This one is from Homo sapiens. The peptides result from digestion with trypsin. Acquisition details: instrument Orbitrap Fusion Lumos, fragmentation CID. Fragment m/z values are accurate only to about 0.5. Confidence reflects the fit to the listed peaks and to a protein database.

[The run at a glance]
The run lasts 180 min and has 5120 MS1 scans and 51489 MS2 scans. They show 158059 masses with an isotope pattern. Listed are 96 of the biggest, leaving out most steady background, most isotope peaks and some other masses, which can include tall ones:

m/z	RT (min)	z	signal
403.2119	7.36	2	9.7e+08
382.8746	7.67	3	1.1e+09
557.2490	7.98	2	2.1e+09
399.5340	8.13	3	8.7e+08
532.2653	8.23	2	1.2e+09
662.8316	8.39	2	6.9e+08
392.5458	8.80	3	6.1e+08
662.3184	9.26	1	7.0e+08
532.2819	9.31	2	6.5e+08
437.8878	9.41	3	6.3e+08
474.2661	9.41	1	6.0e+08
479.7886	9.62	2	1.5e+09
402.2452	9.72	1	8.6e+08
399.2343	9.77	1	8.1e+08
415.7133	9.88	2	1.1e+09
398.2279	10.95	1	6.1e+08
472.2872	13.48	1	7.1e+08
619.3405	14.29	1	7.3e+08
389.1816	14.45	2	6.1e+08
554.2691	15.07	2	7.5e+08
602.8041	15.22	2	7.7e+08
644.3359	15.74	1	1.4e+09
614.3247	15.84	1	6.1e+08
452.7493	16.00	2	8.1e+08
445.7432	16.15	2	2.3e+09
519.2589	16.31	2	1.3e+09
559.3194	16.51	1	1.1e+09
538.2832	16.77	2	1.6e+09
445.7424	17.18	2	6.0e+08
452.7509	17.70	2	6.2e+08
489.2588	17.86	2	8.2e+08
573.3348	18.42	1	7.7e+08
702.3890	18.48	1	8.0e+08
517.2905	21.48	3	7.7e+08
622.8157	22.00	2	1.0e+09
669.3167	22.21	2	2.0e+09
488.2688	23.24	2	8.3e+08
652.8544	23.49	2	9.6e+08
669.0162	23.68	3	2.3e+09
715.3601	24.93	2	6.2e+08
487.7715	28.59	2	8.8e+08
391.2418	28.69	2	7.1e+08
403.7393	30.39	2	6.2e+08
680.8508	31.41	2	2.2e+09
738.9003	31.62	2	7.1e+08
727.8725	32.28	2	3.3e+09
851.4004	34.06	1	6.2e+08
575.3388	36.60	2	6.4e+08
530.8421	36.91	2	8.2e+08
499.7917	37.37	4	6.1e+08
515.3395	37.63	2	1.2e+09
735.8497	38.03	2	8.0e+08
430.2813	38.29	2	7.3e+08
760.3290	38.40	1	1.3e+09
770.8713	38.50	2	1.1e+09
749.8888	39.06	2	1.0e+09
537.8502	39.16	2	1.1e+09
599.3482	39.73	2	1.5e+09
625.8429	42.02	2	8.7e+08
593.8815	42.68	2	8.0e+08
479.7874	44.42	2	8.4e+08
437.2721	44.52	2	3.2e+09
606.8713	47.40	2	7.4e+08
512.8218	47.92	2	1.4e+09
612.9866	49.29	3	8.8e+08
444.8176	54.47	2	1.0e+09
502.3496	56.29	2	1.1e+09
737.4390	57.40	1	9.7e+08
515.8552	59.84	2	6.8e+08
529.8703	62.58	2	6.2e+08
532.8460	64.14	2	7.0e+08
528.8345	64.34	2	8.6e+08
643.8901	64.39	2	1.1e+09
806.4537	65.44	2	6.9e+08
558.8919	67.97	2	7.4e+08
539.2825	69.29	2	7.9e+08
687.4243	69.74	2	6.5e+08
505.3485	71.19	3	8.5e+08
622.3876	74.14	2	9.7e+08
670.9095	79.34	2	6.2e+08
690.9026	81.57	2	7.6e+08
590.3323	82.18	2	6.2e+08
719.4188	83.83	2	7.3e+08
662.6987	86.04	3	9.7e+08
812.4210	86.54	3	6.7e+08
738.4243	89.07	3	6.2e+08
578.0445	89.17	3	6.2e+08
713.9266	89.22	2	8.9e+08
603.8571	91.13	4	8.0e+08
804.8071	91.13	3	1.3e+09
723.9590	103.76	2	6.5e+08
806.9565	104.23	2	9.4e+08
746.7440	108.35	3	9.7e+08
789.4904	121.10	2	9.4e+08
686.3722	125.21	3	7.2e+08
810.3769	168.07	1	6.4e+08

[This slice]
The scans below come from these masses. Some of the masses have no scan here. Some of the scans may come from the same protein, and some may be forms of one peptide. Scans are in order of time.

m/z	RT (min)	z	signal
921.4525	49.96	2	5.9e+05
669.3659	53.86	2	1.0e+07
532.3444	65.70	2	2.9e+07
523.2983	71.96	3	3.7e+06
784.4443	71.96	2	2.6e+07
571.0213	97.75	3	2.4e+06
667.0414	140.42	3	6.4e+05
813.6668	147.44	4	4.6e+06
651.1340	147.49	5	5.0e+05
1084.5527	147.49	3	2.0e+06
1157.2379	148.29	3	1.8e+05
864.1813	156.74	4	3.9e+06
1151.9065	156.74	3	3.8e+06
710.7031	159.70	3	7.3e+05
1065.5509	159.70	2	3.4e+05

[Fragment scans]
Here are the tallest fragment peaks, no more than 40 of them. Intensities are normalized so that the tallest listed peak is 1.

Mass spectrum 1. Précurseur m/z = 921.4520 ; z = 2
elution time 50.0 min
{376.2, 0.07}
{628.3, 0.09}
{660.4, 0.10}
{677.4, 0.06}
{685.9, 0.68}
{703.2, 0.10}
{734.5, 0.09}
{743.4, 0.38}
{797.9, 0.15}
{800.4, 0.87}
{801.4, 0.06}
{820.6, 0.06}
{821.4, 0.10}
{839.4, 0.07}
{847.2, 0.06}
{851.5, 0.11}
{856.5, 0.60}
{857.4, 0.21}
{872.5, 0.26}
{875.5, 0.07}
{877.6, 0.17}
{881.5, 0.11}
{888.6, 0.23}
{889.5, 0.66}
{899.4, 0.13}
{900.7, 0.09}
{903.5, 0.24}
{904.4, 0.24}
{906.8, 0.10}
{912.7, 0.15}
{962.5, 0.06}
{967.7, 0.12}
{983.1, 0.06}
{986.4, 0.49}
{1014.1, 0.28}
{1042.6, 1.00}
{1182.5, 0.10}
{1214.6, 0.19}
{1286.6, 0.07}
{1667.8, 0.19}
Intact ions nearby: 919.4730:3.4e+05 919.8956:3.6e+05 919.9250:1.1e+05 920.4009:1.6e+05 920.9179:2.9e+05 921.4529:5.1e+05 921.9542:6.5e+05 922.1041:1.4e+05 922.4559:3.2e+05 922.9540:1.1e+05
Sequence: (ac)-AGGEDRGDGEPVSVVTVR
How sure: 0.99
From: FH1/FH2 domain-containing protein 1 (FHOD1, Q9Y613)
Labelled peaks:
* 628.3 = b6
* 660.4 = y6
* 685.9 = y13++
* 734.5 = b15++ or y14-H2O++
* 743.4 = y14++
* 800.4 = b8
* 801.4 = b8 M+1
* 839.4 = b9-H2O
* 856.5 = y8
* 857.4 = b9
* 912.7 = prec-H2O++
* 986.4 = b10
* 1042.6 = y10
* 1182.5 = b12
* 1214.6 = y12
* 1667.8 = b17

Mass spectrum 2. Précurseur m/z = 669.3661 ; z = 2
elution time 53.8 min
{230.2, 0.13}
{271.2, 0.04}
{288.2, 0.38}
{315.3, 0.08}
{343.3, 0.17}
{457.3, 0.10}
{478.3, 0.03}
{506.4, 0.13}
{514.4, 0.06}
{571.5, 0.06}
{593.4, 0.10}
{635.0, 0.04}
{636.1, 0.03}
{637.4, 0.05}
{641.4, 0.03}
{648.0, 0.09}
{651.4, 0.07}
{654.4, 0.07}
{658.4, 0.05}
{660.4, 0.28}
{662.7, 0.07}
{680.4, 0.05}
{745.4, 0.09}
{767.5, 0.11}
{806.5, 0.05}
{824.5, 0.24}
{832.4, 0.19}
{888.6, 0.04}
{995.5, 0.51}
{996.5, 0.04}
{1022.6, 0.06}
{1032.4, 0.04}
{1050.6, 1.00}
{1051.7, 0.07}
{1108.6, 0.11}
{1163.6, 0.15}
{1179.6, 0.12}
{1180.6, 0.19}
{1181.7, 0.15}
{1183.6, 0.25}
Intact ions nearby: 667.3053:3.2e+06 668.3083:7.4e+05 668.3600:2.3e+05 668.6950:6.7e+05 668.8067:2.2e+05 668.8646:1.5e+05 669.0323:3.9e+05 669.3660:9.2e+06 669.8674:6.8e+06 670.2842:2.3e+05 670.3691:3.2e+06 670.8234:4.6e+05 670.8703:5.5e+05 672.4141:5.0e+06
Sequence: (tmt)-LYSSSGPELR
How sure: 0.99
From: FH1/FH2 domain-containing protein 1 (FHOD1, Q9Y613)
Labelled peaks:
* 271.2 = y2-NH3
* 288.2 = y2
* 315.3 = a1
* 343.3 = b1
* 478.3 = a2
* 506.4 = b2
* 514.4 = y4
* 593.4 = b3
* 641.4 = y6-NH3
* 658.4 = y6
* 660.4 = prec-H2O++
* 680.4 = b4
* 745.4 = y7
* 767.5 = b5
* 806.5 = b6-H2O
* 824.5 = b6
* 832.4 = y8
* 995.5 = y9
* 996.5 = y9 M+1
* 1022.6 = a8
* 1032.4 = b8-H2O
* 1050.6 = b8
* 1051.7 = b8 M+1
* 1163.6 = b9

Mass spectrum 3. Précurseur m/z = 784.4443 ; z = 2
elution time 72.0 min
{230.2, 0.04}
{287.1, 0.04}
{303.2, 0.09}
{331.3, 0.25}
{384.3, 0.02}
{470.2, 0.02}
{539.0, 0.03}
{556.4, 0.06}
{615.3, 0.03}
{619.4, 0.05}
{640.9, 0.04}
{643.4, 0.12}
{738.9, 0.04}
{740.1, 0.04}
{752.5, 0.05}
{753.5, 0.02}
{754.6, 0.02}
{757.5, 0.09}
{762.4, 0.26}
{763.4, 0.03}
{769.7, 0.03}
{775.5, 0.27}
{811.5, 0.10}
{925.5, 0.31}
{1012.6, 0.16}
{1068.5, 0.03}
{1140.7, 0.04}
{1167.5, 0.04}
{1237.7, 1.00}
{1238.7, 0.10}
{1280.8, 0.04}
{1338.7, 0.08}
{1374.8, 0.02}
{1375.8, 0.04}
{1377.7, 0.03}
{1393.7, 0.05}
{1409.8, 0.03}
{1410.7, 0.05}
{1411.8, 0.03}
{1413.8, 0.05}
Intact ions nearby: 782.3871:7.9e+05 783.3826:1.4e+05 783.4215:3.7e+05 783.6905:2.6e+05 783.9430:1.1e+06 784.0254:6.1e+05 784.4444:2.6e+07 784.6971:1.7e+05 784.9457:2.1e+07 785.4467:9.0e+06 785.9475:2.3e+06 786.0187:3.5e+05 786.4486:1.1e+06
Sequence: (tmt)-TPQSPAPC(cam)VLLR
How sure: 0.99
From: FH1/FH2 domain-containing protein 1 (FHOD1, Q9Y613)
Labelled peaks:
* 303.2 = a1
* 331.3 = b1
* 384.3 = y3-NH3
* 556.4 = b3
* 615.3 = a4
* 619.4 = y11++
* 643.4 = b4
* 757.5 = y6
* 775.5 = prec-H2O++
* 811.5 = b6
* 925.5 = y8
* 1012.6 = y9
* 1068.5 = b8
* 1140.7 = y10
* 1167.5 = b9
* 1237.7 = y11
* 1238.7 = y11 M+1
* 1280.8 = b10
* 1375.8 = b11-H2O
* 1393.7 = b11

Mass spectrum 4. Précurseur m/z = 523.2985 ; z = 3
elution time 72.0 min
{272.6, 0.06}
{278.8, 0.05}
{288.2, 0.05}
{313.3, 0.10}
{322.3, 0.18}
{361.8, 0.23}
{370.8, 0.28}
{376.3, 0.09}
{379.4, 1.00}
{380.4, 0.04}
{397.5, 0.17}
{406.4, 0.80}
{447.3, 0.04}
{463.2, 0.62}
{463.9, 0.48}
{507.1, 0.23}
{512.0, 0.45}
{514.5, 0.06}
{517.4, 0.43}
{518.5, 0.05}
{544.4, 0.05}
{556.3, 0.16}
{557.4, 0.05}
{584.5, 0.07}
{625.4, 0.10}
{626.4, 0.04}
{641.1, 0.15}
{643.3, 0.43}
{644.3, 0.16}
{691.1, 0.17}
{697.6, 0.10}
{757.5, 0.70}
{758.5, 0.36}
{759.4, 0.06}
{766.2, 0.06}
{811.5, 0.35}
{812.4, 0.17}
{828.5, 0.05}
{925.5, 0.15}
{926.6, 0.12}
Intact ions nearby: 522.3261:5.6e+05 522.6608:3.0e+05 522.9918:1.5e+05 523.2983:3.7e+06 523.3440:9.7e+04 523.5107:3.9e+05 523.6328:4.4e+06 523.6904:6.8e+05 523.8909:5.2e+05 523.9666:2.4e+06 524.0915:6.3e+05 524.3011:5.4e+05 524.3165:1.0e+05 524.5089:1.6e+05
Same neutral mass as scan 3, at another charge and at about the same time. Shared peaks include scan 3's b3, b4, b6, y6 and y8.
Sequence: (tmt)-TPQSPAPC(cam)VLLR
How sure: 0.90
From: FH1/FH2 domain-containing protein 1 (FHOD1, Q9Y613)
Labelled peaks:
* 288.2 = y2
* 370.8 = b5++ or y6-NH3++
* 379.4 = y6++
* 397.5 = b6-H2O++
* 406.4 = b6++
* 463.2 = y8++
* 507.1 = y9++
* 517.4 = prec-H2O+++
* 556.3 = b3
* 557.4 = b3 M+1
* 584.5 = b9++
* 625.4 = b4-H2O
* 641.1 = b10++
* 643.3 = b4
* 644.3 = b4 M+1
* 697.6 = b11++
* 757.5 = y6
* 758.5 = y6 M+1
* 811.5 = b6
* 812.4 = b6 M+1
* 828.5 = y7
* 925.5 = y8

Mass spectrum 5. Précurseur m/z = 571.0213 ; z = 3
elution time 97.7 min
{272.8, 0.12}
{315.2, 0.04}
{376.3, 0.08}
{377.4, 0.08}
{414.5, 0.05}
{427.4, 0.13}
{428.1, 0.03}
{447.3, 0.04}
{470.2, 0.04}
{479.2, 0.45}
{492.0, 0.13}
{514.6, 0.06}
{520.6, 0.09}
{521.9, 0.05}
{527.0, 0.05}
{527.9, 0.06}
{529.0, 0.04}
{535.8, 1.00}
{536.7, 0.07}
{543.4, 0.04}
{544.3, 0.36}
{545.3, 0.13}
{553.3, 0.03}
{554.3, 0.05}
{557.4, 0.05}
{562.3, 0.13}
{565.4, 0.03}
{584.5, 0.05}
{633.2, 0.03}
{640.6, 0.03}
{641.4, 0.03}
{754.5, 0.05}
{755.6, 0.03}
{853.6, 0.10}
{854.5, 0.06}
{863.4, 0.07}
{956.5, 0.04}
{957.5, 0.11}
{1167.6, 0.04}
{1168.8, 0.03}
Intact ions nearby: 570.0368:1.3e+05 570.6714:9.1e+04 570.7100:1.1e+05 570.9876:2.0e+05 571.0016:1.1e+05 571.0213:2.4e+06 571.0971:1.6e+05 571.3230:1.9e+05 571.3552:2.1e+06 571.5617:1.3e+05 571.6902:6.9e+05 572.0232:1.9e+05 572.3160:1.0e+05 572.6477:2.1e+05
Sequence: (tmt)-LAILGGVEGQPAK(tmt)
How sure: 0.99
From: Ectonucleoside triphosphate diphosphohydrolase 6 (ENTPD6, O75354)
Labelled peaks:
* 272.8 = y3++
* 315.2 = a1
* 376.3 = y1
* 427.4 = b7++
* 447.3 = y2
* 479.2 = y7++
* 492.0 = b8++
* 520.6 = b9++
* 535.8 = y9++
* 544.3 = y3
* 545.3 = y3 M+1
* 754.5 = b6
* 853.6 = b7
* 854.5 = b7 M+1
* 957.5 = y7

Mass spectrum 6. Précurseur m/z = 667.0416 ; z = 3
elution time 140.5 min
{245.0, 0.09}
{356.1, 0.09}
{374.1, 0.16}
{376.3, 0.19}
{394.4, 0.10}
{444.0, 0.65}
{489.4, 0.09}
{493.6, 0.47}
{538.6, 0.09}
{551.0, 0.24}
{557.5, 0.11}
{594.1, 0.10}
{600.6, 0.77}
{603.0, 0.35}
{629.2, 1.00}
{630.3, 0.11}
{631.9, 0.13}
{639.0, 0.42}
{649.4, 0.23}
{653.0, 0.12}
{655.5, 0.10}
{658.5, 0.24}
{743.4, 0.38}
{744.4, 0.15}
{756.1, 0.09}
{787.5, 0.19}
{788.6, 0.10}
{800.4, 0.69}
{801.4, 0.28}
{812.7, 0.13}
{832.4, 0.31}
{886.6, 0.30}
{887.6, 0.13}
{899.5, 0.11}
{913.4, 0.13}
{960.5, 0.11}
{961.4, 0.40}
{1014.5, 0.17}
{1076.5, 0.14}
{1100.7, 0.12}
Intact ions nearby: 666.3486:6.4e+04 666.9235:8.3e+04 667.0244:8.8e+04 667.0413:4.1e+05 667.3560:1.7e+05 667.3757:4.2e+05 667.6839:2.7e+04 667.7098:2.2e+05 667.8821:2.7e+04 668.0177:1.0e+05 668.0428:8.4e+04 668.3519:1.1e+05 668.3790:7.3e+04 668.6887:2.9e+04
Sequence: (tmt)-MLSLLVVDVGNPEEVR
How sure: 0.90
From: Gem-associated protein 4 (GEMIN4, P57678)
Labelled peaks:
* 394.4 = b5++
* 444.0 = b6++
* 493.6 = b7++
* 551.0 = b8++
* 557.5 = y10++
* 600.6 = b9++
* 629.2 = b10++
* 743.4 = y6
* 744.4 = y6 M+1
* 787.5 = b5
* 788.6 = b5 M+1
* 800.4 = y7
* 801.4 = y7 M+1
* 886.6 = b6
* 887.6 = b6 M+1
* 899.5 = y8
* 913.4 = b15++
* 1014.5 = y9
* 1100.7 = b8

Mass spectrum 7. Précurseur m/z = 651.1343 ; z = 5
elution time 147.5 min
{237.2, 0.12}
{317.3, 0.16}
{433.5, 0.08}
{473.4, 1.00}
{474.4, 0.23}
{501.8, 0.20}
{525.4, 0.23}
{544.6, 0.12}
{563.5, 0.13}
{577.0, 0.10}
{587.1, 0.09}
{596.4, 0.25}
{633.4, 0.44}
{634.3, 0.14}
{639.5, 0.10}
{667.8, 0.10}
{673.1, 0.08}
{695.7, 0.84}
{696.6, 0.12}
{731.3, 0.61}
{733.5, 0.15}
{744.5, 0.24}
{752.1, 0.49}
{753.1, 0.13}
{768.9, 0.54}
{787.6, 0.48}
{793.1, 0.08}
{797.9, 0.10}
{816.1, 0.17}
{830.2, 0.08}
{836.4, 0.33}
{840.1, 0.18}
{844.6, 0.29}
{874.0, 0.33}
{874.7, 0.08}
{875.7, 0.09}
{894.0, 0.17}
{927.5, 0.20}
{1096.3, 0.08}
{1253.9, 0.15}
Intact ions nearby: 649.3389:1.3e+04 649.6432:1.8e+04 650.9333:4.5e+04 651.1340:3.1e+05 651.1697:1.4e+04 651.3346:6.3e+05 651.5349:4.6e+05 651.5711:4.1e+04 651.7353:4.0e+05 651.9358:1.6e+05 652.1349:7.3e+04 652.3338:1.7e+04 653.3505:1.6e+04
Sequence: (tmt)-AIHYALNC(cam)C(cam)GLAGGVEQFISDIC(cam)PK(tmt)
How sure: 0.99
From: CD9 antigen (CD9, P21926)
Labelled peaks:
* 237.2 = y2++
* 317.3 = y3++
* 473.4 = y2
* 474.4 = y2 M+1
* 587.1 = b8++
* 633.4 = y3
* 634.3 = y3 M+1
* 695.7 = b10++
* 733.5 = y10++
* 752.1 = b11++
* 787.6 = b12++
* 816.1 = b13++
* 840.1 = y13++
* 844.6 = b14++
* 875.7 = y14++
* 894.0 = b15++
* 1096.3 = b18++
* 1253.9 = b21++

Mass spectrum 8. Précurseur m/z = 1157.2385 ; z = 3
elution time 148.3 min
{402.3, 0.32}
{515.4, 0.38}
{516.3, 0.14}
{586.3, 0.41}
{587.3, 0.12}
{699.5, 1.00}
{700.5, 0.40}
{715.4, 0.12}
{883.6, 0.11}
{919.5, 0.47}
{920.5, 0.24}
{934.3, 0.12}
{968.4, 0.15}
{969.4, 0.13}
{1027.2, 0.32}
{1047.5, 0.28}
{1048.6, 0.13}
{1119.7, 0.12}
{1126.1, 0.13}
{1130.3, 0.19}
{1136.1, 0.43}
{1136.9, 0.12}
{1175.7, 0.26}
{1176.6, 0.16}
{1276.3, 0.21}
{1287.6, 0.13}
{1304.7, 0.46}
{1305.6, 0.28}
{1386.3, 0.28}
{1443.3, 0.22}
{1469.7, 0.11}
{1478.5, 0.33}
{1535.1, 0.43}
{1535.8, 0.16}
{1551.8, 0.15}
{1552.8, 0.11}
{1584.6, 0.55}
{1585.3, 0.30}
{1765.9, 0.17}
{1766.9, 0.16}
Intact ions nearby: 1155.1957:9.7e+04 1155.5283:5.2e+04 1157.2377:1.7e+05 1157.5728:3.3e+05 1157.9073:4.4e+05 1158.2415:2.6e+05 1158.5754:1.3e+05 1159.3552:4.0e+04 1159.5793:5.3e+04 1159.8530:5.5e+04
Sequence: (tmt)-TLAALPDQDSFYDVTDALEQQGM(ox)EALVQR
How sure: 0.90
From: FH1/FH2 domain-containing protein 1 (FHOD1, Q9Y613)
Labelled peaks:
* 402.3 = y3
* 515.4 = y4 or b3
* 586.3 = y5
* 587.3 = y5 M+1
* 699.5 = b5
* 700.5 = b5 M+1
* 715.4 = y6
* 883.6 = b14++ or a7
* 919.5 = y8
* 920.5 = y8 M+1
* 934.3 = b15++
* 1027.2 = b17++
* 1047.5 = y9
* 1048.6 = y9 M+1
* 1175.7 = y10
* 1176.6 = y10 M+1
* 1276.3 = b21++
* 1287.6 = y11-NH3
* 1304.7 = y11 or b22++
* 1386.3 = y24++
* 1478.5 = y26++ or b25++
* 1535.1 = b26++
* 1551.8 = b12
* 1552.8 = b12 M+1
* 1584.6 = b27++
* 1765.9 = b14
* 1766.9 = b14 M+1

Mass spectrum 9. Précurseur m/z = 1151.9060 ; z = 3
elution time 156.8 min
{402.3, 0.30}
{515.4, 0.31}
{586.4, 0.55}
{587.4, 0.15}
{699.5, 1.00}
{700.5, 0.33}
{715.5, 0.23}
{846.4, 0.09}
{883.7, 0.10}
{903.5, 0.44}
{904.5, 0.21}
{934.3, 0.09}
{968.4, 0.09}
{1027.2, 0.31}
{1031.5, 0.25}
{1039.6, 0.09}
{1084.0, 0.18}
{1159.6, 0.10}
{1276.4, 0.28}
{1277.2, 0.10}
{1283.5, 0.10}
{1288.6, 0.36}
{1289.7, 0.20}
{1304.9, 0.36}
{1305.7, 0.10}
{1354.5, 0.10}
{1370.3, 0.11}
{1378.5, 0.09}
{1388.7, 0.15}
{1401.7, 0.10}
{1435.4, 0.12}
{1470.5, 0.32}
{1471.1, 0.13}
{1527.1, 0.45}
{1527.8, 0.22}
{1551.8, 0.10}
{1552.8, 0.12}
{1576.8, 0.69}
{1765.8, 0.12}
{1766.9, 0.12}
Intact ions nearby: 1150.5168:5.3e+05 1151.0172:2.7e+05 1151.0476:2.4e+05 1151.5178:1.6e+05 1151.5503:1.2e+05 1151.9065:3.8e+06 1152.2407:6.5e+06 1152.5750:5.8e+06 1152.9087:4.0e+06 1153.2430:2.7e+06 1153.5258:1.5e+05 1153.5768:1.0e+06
Against scan 8, this peptide measures about 16.00 Da lighter. The peaks in common include that scan's b5, b12, b14, b15++, b17++, b21++, y3 and y6. Shifted by that mass, divided by the ion's charge: that scan's b26++ to 1527.1, b27++ to 1576.8, y8 to 903.5, y9 to 1031.5, y10 to 1159.6.
Sequence: (tmt)-TLAALPDQDSFYDVTDALEQQGMEALVQR
How sure: 0.99
From: FH1/FH2 domain-containing protein 1 (FHOD1, Q9Y613)
Labelled peaks:
* 402.3 = y3
* 515.4 = y4 or b3
* 586.4 = y5 or b4
* 699.5 = b5
* 700.5 = b5 M+1
* 715.5 = y6
* 846.4 = y7
* 883.7 = b14++
* 903.5 = y8
* 904.5 = y8 M+1
* 934.3 = b15++
* 1027.2 = b17++
* 1031.5 = y9
* 1039.6 = b8
* 1084.0 = b18++
* 1159.6 = y10
* 1276.4 = b21++
* 1288.6 = y11
* 1289.7 = y11 M+1
* 1304.9 = b22++
* 1370.3 = b23++
* 1378.5 = y24++
* 1388.7 = b11
* 1401.7 = y12
* 1470.5 = y26++ or b25++
* 1527.1 = b26++
* 1551.8 = b12
* 1552.8 = b12 M+1
* 1576.8 = b27++
* 1765.8 = b14
* 1766.9 = b14 M+1

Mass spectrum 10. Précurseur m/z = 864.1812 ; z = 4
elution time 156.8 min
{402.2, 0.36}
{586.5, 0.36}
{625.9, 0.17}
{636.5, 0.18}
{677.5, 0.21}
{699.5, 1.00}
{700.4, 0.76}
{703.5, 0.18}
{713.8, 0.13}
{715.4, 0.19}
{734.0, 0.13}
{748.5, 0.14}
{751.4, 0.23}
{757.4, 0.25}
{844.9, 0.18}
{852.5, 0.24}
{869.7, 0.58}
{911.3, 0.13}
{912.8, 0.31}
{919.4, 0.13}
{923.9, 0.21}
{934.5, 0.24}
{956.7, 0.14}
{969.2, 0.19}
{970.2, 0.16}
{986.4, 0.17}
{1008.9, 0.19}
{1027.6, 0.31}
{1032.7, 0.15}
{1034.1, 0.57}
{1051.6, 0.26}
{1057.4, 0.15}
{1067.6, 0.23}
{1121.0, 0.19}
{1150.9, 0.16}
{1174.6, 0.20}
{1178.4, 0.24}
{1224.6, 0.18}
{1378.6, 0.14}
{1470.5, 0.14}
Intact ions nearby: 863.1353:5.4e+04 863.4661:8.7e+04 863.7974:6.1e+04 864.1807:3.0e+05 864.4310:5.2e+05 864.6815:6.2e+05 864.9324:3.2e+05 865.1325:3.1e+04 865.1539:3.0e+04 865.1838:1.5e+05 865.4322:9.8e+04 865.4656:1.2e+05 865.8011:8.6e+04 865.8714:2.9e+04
The same neutral mass as scan 9, at another charge and at about the same time. Shared peaks include that scan's b5, y3, y6 and y24++.
Sequence: (tmt)-TLAALPDQDSFYDVTDALEQQGMEALVQR
How sure: 0.90
From: FH1/FH2 domain-containing protein 1 (FHOD1, Q9Y613)
Labelled peaks:
* 402.2 = y3
* 586.5 = y5 or b4
* 699.5 = b5
* 715.4 = y6
* 844.9 = y15++
* 1150.9 = y20++
* 1224.6 = b10-NH3
* 1378.6 = y24++
* 1470.5 = y26++ or b25++

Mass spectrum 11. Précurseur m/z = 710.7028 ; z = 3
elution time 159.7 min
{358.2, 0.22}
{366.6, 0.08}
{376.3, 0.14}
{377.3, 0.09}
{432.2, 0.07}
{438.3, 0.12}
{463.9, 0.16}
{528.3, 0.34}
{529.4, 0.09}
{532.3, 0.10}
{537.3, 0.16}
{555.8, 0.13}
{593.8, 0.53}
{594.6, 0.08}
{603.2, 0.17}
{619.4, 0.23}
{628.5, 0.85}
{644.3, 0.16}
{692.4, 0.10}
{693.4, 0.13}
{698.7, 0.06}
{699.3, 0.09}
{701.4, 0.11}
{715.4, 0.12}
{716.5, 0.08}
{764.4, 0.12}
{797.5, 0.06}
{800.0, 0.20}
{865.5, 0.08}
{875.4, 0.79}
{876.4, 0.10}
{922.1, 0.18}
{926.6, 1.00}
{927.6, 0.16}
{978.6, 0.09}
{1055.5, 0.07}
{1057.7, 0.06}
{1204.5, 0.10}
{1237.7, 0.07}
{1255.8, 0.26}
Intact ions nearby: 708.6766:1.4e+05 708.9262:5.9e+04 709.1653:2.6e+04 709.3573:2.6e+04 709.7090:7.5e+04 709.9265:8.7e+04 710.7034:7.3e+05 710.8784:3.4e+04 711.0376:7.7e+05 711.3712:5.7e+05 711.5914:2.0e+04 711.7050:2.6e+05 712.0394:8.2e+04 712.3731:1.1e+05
Sequence: (tmt)-SDPDAC(cam)PTMPLLAMLLR
How sure: 0.99
From: Gem-associated protein 4 (GEMIN4, P57678)
Labelled peaks:
* 432.2 = b2
* 438.3 = b6++
* 463.9 = y8++
* 528.3 = b8-H2O++
* 532.3 = y4
* 537.3 = b8++
* 593.8 = b9-H2O++
* 603.2 = b9++ or y5
* 619.4 = y11-H2O++
* 628.5 = y11++
* 644.3 = b4
* 698.7 = b11-H2O++
* 715.4 = b5
* 764.4 = b12++
* 800.0 = b13++
* 865.5 = b14++
* 875.4 = b6
* 876.4 = b6 M+1
* 922.1 = b15++
* 926.6 = y8
* 927.6 = y8 M+1
* 978.6 = b16++
* 1055.5 = b8-H2O
* 1057.7 = y9
* 1204.5 = b9
* 1237.7 = y11-H2O
* 1255.8 = y11

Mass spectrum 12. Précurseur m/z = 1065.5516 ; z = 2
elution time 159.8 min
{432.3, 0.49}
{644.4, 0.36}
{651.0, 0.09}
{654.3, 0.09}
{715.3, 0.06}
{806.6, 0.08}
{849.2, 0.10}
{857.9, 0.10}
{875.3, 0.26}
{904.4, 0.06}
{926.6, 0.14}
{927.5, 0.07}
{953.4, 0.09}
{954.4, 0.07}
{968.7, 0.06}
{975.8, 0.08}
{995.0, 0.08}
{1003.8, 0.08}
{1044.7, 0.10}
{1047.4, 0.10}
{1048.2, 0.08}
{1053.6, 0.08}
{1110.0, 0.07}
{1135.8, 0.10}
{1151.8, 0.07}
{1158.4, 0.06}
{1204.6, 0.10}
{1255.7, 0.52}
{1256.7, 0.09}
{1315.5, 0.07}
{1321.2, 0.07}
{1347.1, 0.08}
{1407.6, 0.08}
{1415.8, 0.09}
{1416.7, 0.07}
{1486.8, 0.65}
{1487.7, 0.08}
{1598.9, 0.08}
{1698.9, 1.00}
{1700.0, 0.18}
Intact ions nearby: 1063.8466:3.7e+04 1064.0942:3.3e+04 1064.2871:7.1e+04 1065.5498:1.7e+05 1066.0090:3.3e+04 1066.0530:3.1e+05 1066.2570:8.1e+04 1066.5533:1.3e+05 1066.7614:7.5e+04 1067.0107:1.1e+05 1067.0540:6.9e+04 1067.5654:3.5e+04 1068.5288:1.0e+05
The same neutral mass as scan 11, at another charge and at about the same time. Recurring here: scan 11's b2, b4, b5, b6, b9, y8 and y11.
Sequence: (tmt)-SDPDAC(cam)PTMPLLAMLLR
How sure: 0.90
From: Gem-associated protein 4 (GEMIN4, P57678)
Labelled peaks:
* 432.3 = b2
* 644.4 = b4
* 715.3 = b5
* 875.3 = b6
* 926.6 = y8
* 927.5 = y8 M+1
* 1204.6 = b9
* 1255.7 = y11
* 1256.7 = y11 M+1
* 1415.8 = y12
* 1416.7 = y12 M+1
* 1486.8 = y13
* 1487.7 = y13 M+1
* 1598.9 = b13
* 1698.9 = y15
* 1700.0 = y15 M+1

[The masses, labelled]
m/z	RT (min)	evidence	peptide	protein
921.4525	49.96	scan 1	(ac)-AGGEDRGDGEPVSVVTVR	FHOD1
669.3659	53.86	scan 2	(tmt)-LYSSSGPELR	FHOD1
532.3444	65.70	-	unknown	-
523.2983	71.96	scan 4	(tmt)-TPQSPAPC(cam)VLLR	FHOD1
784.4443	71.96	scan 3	(tmt)-TPQSPAPC(cam)VLLR	FHOD1
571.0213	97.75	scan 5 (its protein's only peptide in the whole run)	(tmt)-LAILGGVEGQPAK(tmt)	ENTPD6 (rests on one peptide)
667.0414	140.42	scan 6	(tmt)-MLSLLVVDVGNPEEVR	GEMIN4
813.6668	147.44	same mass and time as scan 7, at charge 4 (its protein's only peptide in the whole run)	(tmt)-AIHYALNC(cam)C(cam)GLAGGVEQFISDIC(cam)PK(tmt)	CD9 (rests on one peptide)
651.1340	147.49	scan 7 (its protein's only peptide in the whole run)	(tmt)-AIHYALNC(cam)C(cam)GLAGGVEQFISDIC(cam)PK(tmt)	CD9 (rests on one peptide)
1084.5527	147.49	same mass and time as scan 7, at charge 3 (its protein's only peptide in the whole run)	(tmt)-AIHYALNC(cam)C(cam)GLAGGVEQFISDIC(cam)PK(tmt)	CD9 (rests on one peptide)
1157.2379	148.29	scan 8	(tmt)-TLAALPDQDSFYDVTDALEQQGM(ox)EALVQR	FHOD1
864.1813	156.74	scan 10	(tmt)-TLAALPDQDSFYDVTDALEQQGMEALVQR	FHOD1
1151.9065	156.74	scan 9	(tmt)-TLAALPDQDSFYDVTDALEQQGMEALVQR	FHOD1
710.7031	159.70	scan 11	(tmt)-SDPDAC(cam)PTMPLLAMLLR	GEMIN4
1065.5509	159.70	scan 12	(tmt)-SDPDAC(cam)PTMPLLAMLLR	GEMIN4

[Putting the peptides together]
- Scans 1, 2, 3, 4, 8, 9 and 10: 4 peptides of FH1/FH2 domain-containing protein 1 (FHOD1, Q9Y613). These scans cover residues 2-19, 127-136, 284-312 and 495-506 of its 1164 residues.
- Scans 6, 11 and 12: 2 peptides of Gem-associated protein 4 (GEMIN4, P57678). These scans cover residues 205-221 and 832-847 of its 1058 residues.